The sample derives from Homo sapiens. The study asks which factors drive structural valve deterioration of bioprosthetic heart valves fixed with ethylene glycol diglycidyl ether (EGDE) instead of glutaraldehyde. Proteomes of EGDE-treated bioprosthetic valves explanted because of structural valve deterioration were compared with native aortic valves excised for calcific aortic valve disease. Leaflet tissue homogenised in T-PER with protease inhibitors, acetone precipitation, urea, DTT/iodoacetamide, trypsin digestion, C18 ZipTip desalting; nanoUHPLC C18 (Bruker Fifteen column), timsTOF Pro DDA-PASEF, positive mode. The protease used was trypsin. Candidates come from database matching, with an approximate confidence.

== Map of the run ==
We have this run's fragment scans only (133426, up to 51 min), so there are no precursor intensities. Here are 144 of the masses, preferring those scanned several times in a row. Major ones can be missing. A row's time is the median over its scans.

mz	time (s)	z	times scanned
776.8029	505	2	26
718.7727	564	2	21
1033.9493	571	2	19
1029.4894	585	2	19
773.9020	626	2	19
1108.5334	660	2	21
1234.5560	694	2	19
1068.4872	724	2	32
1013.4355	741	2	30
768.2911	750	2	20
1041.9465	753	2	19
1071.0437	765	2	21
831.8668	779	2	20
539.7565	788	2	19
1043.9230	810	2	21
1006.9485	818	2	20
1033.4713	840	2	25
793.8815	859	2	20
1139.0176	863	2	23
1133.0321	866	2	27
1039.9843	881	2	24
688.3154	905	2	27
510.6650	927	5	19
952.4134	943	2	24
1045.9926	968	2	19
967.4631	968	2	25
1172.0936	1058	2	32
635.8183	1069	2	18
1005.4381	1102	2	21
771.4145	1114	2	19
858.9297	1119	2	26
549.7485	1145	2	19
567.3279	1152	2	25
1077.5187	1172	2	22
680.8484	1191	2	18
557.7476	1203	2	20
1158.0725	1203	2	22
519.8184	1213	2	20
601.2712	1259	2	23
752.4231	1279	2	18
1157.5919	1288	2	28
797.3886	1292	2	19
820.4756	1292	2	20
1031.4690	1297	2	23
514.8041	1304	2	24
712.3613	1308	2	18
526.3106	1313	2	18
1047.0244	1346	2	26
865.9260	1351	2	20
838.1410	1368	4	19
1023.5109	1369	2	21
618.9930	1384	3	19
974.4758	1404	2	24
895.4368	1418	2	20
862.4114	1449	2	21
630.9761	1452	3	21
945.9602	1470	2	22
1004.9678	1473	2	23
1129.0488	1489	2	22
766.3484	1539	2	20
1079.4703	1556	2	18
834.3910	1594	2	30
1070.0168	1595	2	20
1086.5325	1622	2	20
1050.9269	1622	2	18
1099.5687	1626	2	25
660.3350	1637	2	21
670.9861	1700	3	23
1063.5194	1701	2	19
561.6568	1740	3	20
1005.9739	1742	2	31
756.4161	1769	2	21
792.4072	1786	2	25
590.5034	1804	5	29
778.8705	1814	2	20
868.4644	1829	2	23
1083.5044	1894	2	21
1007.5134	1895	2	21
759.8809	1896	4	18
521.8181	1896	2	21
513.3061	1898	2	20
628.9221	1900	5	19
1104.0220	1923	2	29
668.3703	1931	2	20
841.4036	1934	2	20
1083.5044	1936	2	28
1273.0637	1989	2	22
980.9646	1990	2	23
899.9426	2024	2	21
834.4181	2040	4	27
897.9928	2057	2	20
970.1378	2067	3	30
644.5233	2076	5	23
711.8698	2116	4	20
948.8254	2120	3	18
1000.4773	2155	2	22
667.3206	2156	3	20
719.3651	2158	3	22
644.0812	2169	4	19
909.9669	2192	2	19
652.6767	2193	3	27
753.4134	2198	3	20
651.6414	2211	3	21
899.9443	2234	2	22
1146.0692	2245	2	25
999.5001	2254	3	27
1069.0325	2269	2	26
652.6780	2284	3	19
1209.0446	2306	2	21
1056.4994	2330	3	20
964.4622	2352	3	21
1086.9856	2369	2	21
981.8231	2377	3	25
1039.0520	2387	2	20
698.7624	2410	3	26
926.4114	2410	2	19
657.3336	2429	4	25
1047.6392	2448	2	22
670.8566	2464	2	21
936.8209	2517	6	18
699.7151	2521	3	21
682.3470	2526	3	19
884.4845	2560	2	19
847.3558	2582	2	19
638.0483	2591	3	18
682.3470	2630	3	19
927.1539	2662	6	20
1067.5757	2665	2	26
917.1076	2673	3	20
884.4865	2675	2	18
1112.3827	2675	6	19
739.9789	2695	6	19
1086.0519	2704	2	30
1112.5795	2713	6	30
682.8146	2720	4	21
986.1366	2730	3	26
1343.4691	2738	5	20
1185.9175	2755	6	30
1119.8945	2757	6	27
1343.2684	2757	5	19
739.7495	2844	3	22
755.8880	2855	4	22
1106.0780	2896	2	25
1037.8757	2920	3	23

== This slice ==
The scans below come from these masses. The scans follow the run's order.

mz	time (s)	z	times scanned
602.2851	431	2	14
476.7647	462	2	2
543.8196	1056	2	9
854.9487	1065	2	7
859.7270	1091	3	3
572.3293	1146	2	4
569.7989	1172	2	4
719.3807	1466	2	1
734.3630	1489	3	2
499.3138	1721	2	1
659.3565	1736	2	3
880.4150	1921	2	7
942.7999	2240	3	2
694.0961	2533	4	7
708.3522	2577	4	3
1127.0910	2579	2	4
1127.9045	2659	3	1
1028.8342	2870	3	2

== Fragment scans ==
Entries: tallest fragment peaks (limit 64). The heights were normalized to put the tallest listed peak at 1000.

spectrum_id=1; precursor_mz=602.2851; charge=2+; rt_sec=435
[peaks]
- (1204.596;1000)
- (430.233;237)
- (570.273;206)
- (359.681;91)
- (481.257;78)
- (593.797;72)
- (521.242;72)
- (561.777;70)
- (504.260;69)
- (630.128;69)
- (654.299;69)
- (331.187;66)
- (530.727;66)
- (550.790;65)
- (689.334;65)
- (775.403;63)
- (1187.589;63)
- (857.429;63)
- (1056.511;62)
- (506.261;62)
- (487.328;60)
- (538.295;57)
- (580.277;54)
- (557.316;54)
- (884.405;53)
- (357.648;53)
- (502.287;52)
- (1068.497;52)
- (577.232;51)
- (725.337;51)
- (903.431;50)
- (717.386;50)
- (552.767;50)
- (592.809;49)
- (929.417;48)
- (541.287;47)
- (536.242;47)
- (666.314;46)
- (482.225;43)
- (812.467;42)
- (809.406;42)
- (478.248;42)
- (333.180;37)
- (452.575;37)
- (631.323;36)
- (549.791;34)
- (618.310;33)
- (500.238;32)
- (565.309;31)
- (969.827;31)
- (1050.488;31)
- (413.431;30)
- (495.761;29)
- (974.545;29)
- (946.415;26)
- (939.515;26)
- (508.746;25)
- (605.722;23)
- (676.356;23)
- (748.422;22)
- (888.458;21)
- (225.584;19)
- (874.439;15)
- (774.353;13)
Annotation: 333.180 y2 +E(+57.02)K | 430.233 y3 +P | 717.386 y6 +STV | 774.353 b7
Call: HYEGSTVPE(+57.02)K [0.35]

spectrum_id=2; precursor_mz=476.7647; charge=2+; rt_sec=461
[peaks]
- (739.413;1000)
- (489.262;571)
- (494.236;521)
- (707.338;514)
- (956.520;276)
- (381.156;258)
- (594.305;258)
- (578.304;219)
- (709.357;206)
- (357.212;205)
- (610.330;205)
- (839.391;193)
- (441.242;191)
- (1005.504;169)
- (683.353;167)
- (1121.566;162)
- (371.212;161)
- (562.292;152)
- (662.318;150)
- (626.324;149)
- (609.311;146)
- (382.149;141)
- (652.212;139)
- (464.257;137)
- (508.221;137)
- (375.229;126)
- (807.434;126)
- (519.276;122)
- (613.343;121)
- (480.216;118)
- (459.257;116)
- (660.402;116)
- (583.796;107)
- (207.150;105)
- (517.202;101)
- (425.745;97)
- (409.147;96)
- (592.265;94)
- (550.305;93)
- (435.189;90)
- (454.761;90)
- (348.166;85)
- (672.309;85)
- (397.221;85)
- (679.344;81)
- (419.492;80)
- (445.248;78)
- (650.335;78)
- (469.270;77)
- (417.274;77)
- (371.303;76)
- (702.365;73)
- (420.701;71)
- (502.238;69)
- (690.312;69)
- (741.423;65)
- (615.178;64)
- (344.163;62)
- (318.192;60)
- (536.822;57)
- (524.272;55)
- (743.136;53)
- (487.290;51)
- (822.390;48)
Annotation: 375.229 y3 +EVK | 489.262 y4 +N | 626.324 y5 +H | 739.413 y6 +L | 464.257 b4 | 578.304 b5 +N | 707.338 b6 +E | 357.212 y3-H2O | 609.311 y5-NH3 | 690.312 b6-NH3 | 550.305 a5 | 480.216 int(HNEV) | 494.236 int(LHNE)
Call: (+57.02)-GVLHNEVK [0.70]

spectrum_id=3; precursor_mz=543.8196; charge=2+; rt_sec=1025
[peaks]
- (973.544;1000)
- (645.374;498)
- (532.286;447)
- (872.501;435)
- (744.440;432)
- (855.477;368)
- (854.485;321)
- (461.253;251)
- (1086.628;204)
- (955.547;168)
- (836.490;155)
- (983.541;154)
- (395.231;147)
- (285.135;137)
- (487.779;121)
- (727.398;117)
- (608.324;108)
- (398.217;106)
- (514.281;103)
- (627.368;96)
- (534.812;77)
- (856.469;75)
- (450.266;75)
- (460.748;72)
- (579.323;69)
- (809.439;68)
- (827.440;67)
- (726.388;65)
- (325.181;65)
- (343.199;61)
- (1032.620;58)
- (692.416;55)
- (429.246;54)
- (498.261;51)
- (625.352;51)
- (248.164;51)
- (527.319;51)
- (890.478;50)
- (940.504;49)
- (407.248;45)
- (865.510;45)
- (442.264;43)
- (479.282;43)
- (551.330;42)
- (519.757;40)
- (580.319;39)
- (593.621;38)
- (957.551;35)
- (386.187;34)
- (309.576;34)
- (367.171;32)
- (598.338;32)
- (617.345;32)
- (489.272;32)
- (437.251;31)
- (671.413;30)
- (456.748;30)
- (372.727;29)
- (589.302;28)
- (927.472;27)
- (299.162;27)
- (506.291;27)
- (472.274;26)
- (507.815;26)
Annotation: 248.164 y2 +TK | 395.231 y3 +F | 532.286 y4 +H | 645.374 y5 +L | 744.440 y6 +V | 372.727 y6²⁺ | 872.501 y7 +Q | 973.544 y8 +T | 343.199 b3 +ITQ | 442.264 b4 +V | 692.416 b6 +LH | 514.281 y4-H2O | 627.368 y5-H2O | 854.485 y7-H2O | 855.477 y7-NH3 | 955.547 y8-H2O | 325.181 b3-H2O | 534.812 precursor-H2O²⁺ | 1086.628 precursor | 285.135 int(HF) | 398.217 int(LHF)
Call: ITQVLHFTK [0.99]

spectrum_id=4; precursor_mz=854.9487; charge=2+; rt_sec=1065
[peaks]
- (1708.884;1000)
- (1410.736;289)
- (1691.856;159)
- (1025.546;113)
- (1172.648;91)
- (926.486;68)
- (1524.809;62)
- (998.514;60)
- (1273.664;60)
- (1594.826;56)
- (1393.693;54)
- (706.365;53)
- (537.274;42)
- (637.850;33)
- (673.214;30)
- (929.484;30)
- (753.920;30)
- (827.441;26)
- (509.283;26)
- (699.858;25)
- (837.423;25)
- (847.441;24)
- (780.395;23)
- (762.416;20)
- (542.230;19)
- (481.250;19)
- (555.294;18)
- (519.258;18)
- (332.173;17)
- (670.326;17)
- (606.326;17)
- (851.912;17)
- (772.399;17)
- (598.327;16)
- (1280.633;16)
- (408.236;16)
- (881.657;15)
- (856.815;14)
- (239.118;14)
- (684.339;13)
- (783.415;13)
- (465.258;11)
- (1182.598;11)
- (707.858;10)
Annotation: 926.486 y9 | 1025.546 y10 +V | 1273.664 y12 +TF | 1410.736 y13 +H | 762.416 y14²⁺ +I | 1594.826 y15 +A | 537.274 b5 | 684.339 b6 +F | 783.415 b7 +V | 998.514 b9 +QS | 1393.693 y13-NH3 | 519.258 b5-H2O | 509.283 a5 | 1708.884 precursor
Call: NAIHTFVQSGSHLAAR [0.99]

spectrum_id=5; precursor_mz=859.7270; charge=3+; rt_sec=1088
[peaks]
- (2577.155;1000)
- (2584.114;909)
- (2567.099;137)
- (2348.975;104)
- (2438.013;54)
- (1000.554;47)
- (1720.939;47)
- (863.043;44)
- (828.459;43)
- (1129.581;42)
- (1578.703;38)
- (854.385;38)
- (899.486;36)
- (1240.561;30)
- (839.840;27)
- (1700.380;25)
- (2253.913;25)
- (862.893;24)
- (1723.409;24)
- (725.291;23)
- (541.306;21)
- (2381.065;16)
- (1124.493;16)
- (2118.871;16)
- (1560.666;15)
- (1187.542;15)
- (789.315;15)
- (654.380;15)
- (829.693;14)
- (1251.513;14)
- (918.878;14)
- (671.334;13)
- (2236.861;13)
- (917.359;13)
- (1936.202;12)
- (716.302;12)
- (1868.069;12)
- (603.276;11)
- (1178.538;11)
Annotation: 541.306 y5 | 828.459 y8 +SSI | 899.486 y9 +A | 1000.554 y10 +T | 1129.581 y11 +E | 1578.703 y14 +C(+57.02)C(+57.02)E | 1240.561 y22²⁺ | 671.334 b6 | 789.315 b13²⁺ | 839.840 b14²⁺ +T | 918.878 b16²⁺ +AS | 1560.666 y14-H2O | 854.385 b8-NH3 | 2577.155 precursor
Call: PTETNKAEQC(+57.02)C(+57.02)EETASSISLHGK [0.90]

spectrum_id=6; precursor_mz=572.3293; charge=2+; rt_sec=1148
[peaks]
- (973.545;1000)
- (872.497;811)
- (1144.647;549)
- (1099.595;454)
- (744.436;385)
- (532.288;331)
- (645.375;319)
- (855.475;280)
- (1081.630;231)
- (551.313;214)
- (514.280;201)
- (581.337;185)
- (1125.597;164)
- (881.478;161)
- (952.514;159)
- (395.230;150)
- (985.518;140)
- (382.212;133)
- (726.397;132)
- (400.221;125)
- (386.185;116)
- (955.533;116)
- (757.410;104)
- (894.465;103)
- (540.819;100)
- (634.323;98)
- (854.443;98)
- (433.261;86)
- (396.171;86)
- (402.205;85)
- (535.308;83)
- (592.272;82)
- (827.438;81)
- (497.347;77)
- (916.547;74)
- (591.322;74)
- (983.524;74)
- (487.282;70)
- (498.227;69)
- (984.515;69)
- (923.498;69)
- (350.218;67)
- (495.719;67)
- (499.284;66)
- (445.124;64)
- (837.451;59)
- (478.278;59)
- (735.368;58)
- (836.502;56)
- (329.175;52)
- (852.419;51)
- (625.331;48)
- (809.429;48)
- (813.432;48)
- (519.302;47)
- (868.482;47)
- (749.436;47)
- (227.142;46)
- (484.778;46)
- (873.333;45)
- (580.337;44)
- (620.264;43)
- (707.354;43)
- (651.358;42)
Against scan 3, the neutral mass is about 57.02 Da heavier. Shared peaks include that scan's y3, y4, y5, y6, y7 and y8. Shifted by that mass: scan 3's b3 to 400.221, b4 to 499.284, b6 to 749.436.
Annotation: 395.230 y3 +FTK | 532.288 y4 +H | 645.375 y5 +L | 744.436 y6 +V | 872.497 y7 +Q | 973.545 y8 +T | 487.282 y8²⁺ | 400.221 b3 +(+57.02)-ITQ | 499.284 b4 +V | 749.436 b6 +LH | 514.280 y4-H2O | 855.475 y7-NH3 | 955.533 y8-H2O | 478.278 y8-H2O²⁺ | 382.212 b3-H2O | 350.218 int(VLH) | 386.185 int(HFT)
Call: (+57.02)-ITQVLHFTK [0.85]

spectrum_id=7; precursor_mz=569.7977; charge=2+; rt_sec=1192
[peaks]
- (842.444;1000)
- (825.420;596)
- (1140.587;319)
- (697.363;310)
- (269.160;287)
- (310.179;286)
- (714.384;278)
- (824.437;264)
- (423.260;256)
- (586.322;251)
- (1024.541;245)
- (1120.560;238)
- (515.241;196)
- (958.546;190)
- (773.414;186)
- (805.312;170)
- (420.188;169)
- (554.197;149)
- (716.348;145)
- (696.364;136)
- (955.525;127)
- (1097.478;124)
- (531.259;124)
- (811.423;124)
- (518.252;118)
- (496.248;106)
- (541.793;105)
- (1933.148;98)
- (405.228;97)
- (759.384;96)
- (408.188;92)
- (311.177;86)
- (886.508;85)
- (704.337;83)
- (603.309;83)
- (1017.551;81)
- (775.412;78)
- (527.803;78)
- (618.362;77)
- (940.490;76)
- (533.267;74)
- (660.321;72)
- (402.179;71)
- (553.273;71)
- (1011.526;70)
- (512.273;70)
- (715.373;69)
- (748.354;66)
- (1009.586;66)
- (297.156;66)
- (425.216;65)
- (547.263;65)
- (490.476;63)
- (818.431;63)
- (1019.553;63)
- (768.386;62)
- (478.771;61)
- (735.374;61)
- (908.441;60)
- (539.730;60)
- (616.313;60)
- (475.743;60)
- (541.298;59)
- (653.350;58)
Annotation: 310.179 y2 +YK | 423.260 y3 +I | 586.322 y4 +Y | 714.384 y5 +Q | 842.444 y6 +Q | 955.525 y7 +I | 1024.541 y8 +S(-18.01) | 297.156 b4 | 425.216 b5 +Q | 553.273 b6 +Q | 716.348 b7 +Y | 697.363 y5-NH3 | 825.420 y6-NH3 | 408.188 b5-NH3 | 811.423 b8-H2O | 269.160 a4 | 420.188 int(QQY)
Call: GGS(-18.01)IQQYIYK [0.90]

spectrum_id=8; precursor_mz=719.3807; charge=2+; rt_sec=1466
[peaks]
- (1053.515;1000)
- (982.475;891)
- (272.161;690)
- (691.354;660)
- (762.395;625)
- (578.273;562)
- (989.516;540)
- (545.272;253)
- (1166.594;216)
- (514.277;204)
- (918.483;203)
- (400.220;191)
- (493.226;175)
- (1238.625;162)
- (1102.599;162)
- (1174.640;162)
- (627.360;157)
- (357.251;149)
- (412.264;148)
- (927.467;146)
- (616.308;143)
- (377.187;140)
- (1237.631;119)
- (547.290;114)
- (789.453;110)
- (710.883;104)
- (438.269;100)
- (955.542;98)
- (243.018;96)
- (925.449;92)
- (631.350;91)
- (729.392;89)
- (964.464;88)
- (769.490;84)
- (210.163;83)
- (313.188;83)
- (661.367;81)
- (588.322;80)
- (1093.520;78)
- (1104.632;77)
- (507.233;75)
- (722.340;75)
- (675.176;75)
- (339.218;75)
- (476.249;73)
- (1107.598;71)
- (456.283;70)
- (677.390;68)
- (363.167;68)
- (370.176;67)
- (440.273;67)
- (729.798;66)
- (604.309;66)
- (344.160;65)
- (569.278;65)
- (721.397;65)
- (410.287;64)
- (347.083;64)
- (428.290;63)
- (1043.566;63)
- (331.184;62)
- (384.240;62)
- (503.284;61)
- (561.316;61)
Annotation: 507.233 y4 | 578.273 y5 +A | 691.354 y6 +L | 762.395 y7 +A | 925.449 y8 +Y | 982.475 y9 +G | 1053.515 y10 +A | 1166.594 y11 +I | 1237.631 y12 +A | 272.161 b3 +TVA | 456.283 b5 +IA | 627.360 y6-CH4SO | 918.483 y9-CH4SO | 989.516 y10-CH4SO | 1102.599 y11-CH4SO | 438.269 b5-H2O | 729.392 b8-H2O | 313.188 int(LAQ) | 363.167 int(AGYA) | 1238.625 y12+i
Call: TVAIAGYALAQM(+15.99)GR [0.99]

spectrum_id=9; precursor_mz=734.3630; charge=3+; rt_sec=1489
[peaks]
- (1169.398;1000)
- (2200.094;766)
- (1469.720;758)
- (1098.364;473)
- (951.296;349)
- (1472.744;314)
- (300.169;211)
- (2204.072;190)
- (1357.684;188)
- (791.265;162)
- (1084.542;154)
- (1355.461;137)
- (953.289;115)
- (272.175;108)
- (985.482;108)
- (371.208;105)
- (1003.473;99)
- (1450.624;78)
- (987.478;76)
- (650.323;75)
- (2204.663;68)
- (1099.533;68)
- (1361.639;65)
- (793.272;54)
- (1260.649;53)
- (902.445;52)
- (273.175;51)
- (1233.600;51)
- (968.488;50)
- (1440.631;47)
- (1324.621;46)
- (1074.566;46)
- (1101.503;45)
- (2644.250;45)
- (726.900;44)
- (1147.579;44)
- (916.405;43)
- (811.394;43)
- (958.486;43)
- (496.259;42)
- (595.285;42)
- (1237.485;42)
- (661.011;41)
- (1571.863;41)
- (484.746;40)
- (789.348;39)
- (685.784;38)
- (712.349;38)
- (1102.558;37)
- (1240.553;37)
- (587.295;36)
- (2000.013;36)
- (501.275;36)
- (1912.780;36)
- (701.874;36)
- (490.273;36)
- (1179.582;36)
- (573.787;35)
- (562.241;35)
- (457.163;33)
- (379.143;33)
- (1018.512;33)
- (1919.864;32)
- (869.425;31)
Annotation: 869.425 y7 | 968.488 y8 +V | 484.746 y8²⁺ | 1099.533 y9 +M | 650.323 y11²⁺ +TV | 789.348 b7 | 902.445 b8 +I | 1003.473 b9 +T | 1102.558 b10 +V | 1233.600 b11 +M | 985.482 b9-H2O | 1084.542 b10-H2O | 1074.566 a10
Call: MRPSTDTITVMVENSH(+57.02)GLR [0.25]; MRPSTDTITVMVE(+57.02)NSHGLR [0.10]

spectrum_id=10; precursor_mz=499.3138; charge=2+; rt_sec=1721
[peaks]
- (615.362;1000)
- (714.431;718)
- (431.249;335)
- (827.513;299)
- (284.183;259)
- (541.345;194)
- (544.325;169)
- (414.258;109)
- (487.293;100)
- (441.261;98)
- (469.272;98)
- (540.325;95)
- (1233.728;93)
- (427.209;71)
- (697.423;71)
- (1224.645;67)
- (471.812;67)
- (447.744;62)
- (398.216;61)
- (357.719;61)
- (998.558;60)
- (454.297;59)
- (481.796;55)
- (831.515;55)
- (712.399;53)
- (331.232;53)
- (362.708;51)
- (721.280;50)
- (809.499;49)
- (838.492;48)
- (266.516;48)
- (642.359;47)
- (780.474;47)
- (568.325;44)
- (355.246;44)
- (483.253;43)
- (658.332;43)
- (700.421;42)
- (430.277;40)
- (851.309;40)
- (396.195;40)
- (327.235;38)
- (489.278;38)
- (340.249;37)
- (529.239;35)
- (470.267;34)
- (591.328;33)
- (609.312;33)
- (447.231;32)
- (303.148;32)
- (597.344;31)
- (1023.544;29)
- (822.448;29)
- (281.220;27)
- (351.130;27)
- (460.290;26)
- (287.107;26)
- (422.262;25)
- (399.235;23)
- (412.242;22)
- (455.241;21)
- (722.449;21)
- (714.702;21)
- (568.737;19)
Annotation: 544.325 y4 | 615.362 y5 +A | 714.431 y6 +V | 357.719 y6²⁺ | 827.513 y7 +L | 414.258 y7²⁺ | 398.216 int(IFH)
Call: GLLVAIFHK [0.99]

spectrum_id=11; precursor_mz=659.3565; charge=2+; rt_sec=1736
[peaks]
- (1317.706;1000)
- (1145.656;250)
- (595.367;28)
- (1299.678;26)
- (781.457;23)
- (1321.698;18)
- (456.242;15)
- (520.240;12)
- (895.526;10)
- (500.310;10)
Annotation: 1145.656 y9 | 520.240 b5 | 595.367 y5-NH3 | 781.457 y6-NH3 | 1317.706 precursor
Call: GDFSLWLRPAR [0.60]

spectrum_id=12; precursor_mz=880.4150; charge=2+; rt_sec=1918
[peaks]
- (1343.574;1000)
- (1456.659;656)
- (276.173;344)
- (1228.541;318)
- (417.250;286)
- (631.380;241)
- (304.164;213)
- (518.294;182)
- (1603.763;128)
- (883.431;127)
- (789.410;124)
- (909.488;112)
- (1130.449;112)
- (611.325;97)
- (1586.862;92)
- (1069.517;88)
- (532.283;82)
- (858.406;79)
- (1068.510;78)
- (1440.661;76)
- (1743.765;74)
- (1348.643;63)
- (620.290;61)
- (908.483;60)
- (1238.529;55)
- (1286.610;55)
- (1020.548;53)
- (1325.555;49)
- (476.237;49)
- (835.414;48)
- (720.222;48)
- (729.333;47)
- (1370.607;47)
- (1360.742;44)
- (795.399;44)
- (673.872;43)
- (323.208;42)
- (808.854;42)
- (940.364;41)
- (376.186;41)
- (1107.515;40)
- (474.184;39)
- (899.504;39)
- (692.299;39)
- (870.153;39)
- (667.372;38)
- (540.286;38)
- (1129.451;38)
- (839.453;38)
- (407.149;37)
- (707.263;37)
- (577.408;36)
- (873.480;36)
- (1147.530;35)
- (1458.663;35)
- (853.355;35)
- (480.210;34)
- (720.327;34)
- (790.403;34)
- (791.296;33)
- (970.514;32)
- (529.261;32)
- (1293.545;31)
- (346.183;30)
Annotation: 518.294 y4 | 631.380 y5 +I | 908.483 y7 +NY | 1068.510 y8 +C(+57.02) | 1228.541 y9 +C(+57.02) | 1456.659 y11 +LD | 304.164 b2 +(+57.02)-VF | 417.250 b3 +L | 532.283 b4 +D | 692.299 b5 +C(+57.02) | 1129.451 b8 +C(+57.02)NY | 1343.574 b10 +IT | 720.327 y11-NH3²⁺ | 1325.555 b10-H2O | 276.173 a2 | 376.186 int(FLD) | 1069.517 y8+i
Call: (+57.02)-VFLDC(+57.02)C(+57.02)NYITELR [0.70]

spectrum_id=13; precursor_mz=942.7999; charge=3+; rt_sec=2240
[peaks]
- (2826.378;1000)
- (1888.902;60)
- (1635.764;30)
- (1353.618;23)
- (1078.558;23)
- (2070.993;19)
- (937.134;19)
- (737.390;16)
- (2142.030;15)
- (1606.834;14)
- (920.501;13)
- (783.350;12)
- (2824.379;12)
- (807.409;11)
Annotation: 807.409 y7 | 920.501 y8 +L | 1078.558 y10 +SA | 737.390 y14²⁺ | 2070.993 y19 | 2142.030 y20 +A | 1353.618 b13 | 1888.902 b19-H2O | 937.134 precursor-NH3³⁺ | 2826.378 precursor
Call: DALTNAVAHVDDMPNALSALSDLHAHK [0.90]

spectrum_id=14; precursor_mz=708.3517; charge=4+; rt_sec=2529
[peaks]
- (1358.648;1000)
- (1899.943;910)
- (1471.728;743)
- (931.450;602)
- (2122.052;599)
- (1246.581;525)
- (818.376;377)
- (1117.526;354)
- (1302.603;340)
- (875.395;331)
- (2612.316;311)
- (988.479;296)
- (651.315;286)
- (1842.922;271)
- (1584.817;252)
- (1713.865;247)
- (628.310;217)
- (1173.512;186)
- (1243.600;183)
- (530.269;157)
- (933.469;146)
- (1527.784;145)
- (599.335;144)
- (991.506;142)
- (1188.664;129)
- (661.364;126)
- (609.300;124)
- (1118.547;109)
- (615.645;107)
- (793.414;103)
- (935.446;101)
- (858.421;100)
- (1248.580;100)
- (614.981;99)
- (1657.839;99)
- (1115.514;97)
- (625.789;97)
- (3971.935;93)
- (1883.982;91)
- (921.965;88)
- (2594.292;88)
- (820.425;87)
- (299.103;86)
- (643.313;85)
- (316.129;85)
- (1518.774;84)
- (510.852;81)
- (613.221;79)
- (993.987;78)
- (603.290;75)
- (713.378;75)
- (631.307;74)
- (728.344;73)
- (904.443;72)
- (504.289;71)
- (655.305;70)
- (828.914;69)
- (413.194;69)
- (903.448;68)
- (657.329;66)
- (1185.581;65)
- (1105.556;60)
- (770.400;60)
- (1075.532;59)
Annotation: no assignments
Call: unidentified

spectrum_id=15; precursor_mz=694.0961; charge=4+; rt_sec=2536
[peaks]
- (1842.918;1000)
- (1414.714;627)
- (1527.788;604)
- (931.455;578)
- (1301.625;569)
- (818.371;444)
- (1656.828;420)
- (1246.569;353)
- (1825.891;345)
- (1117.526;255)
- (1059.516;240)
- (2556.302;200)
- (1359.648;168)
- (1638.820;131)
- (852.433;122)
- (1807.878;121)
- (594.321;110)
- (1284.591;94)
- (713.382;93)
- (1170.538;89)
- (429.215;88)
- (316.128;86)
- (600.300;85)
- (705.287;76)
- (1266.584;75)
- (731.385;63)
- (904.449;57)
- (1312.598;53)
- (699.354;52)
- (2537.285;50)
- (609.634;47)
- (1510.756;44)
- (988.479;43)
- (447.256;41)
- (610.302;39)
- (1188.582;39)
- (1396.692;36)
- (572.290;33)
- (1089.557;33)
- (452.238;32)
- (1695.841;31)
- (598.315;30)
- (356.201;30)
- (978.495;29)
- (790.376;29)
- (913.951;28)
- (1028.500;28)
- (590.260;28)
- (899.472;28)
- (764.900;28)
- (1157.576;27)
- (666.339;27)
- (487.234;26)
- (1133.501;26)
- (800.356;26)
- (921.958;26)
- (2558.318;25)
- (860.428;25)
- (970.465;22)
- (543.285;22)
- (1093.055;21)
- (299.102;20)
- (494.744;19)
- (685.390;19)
Annotation: 447.256 y4 | 594.321 y5 +F | 731.385 y6 +H | 860.428 y7 +E | 988.479 y8 +Q | 494.744 y8²⁺ | 1059.516 y9 +A | 1301.625 y11 +NQ | 1414.714 y12 +L | 1527.788 y13 +L | 1656.828 y14 +E | 1842.918 y15 +W | 921.958 y15²⁺ | 978.495 y16²⁺ +I | 852.433 y22³⁺ | 590.260 b6 | 705.287 b7 +D | 818.371 b8 +L | 931.455 b9 +I | 1117.526 b10 +W | 1246.569 b11 +E | 1359.648 b12 +L | 713.382 y6-H2O | 970.465 y8-H2O | 1170.538 y10-NH3 | 1284.591 y11-NH3 | 1396.692 y12-H2O | 699.354 y12-NH3²⁺ | 1510.756 y13-NH3 | 1638.820 y14-H2O | 1825.891 y15-NH3 | 2537.285 y22-H2O | 800.356 b8-H2O | 790.376 a8 | 316.128 int(WE) | 429.215 int(IWE)
Call: SMGGKEDLIWELLNQAQEHFGKDK [0.99]

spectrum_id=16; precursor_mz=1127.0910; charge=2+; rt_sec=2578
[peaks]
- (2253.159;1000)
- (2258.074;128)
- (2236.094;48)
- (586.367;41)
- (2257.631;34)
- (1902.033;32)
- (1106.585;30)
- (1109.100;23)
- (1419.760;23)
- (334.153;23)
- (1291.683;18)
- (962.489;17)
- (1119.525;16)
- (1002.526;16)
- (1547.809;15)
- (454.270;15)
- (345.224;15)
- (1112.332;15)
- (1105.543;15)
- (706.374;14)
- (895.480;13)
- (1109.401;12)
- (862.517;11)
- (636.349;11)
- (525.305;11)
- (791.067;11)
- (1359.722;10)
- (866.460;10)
Annotation: 345.224 y3 +GLR | 586.367 y5 +QL | 862.517 y7 +LY | 1291.683 y10 +WDQ | 1419.760 y11 +Q | 1547.809 y12 +Q | 866.460 y14²⁺ +LA | 1902.033 y16 +IG | 706.374 b7 | 962.489 b9 +QQ | 2253.159 precursor
Call: YSTIGLAQQWDQLYQLGLR [0.90]

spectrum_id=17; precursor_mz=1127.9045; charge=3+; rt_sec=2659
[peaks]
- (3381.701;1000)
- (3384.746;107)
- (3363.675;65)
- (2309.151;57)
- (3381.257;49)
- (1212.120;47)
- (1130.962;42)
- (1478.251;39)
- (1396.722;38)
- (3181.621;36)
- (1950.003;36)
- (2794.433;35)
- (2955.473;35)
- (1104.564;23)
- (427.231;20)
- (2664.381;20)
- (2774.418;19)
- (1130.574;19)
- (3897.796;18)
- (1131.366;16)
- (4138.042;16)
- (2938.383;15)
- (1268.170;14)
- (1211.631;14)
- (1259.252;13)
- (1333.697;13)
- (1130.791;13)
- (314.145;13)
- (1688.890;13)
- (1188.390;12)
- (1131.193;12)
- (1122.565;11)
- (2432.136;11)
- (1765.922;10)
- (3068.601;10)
Annotation: 1765.922 y16 | 1104.564 y20²⁺ | 2309.151 y21 +T | 1211.631 y22²⁺ +L | 1268.170 y23²⁺ +L | 2664.381 y24 +E | 1396.722 y25²⁺ +Q | 2955.473 y26 +Y | 1478.251 y26²⁺ | 3068.601 y27 +L | 314.145 b3 +AQN | 427.231 b4 +L | 2938.383 b26 | 2774.418 y25-H2O | 3381.701 precursor
Call: AQNLYQELLTQEGQASFQGLKDNVFDGLVR [0.90]

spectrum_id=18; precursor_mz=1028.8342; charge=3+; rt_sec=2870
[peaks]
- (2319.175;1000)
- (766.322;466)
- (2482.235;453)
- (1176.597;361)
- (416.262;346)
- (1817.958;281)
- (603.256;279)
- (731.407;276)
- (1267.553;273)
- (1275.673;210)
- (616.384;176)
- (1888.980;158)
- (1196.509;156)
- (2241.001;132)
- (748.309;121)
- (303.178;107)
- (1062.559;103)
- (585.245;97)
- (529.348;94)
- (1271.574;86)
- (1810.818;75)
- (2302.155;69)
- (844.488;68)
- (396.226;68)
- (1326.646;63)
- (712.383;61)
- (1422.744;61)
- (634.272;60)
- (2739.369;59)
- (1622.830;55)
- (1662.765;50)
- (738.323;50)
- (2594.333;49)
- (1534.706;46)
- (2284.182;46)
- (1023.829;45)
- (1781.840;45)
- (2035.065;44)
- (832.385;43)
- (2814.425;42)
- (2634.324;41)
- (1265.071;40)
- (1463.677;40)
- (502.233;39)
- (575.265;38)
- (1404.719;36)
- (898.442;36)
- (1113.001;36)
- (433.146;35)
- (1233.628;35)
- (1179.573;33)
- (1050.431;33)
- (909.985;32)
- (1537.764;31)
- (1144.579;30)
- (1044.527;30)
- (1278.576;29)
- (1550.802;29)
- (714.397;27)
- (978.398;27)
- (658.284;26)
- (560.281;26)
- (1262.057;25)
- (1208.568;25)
Annotation: 303.178 y2 +QR | 416.262 y3 +I | 529.348 y4 +I | 616.384 y5 +S | 731.407 y6 +D | 844.488 y7 +I | 1062.559 y8 +W(+31.99) | 1176.597 y9 +N | 1275.673 y10 +V | 1422.744 y11 +F | 1550.802 y12 +Q | 1817.958 y15 +PVA | 1888.980 y16 +A | 2319.175 y20 | 2482.235 y21 +Y | 2739.369 y24 +SGL | 433.146 b5 | 603.256 b7 +GL | 766.322 b8 +Y | 978.398 b10 +PD | 1196.509 b12 +AF | 1267.553 b13 +A | 1463.677 b15 +PV | 1534.706 b16 +A | 1662.765 b17 +Q | 2241.001 b21 | 1404.719 y11-H2O | 2302.155 y20-NH3 | 2634.324 y23-H2O | 585.245 b7-H2O | 748.309 b8-H2O | 575.265 a7 | 738.323 a8 | 396.226 int(PVAQ) | 502.233 int(PDAFA)
Call: GGC(+57.02)ASGLYPDAFAPVAQFVNW(+31.99)IDSIIQR [0.90]

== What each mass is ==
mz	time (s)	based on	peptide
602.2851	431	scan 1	HYEGSTVPE(+57.02)K (only a guess)
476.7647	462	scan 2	(+57.02)-GVLHNEVK (uncertain)
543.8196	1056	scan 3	ITQVLHFTK
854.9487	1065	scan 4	NAIHTFVQSGSHLAAR
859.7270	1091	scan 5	PTETNKAEQC(+57.02)C(+57.02)EETASSISLHGK
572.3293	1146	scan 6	(+57.02)-ITQVLHFTK
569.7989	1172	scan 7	GGS(-18.01)IQQYIYK
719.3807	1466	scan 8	TVAIAGYALAQM(+15.99)GR
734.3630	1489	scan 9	MRPSTDTITVMVENSH(+57.02)GLR (only a guess)
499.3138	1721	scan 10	GLLVAIFHK
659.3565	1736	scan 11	GDFSLWLRPAR (uncertain)
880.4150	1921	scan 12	(+57.02)-VFLDC(+57.02)C(+57.02)NYITELR (uncertain)
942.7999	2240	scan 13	DALTNAVAHVDDMPNALSALSDLHAHK
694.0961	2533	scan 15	SMGGKEDLIWELLNQAQEHFGKDK
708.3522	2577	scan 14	unassigned
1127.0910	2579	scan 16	YSTIGLAQQWDQLYQLGLR
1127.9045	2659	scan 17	AQNLYQELLTQEGQASFQGLKDNVFDGLVR
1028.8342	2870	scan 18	GGC(+57.02)ASGLYPDAFAPVAQFVNW(+31.99)IDSIIQR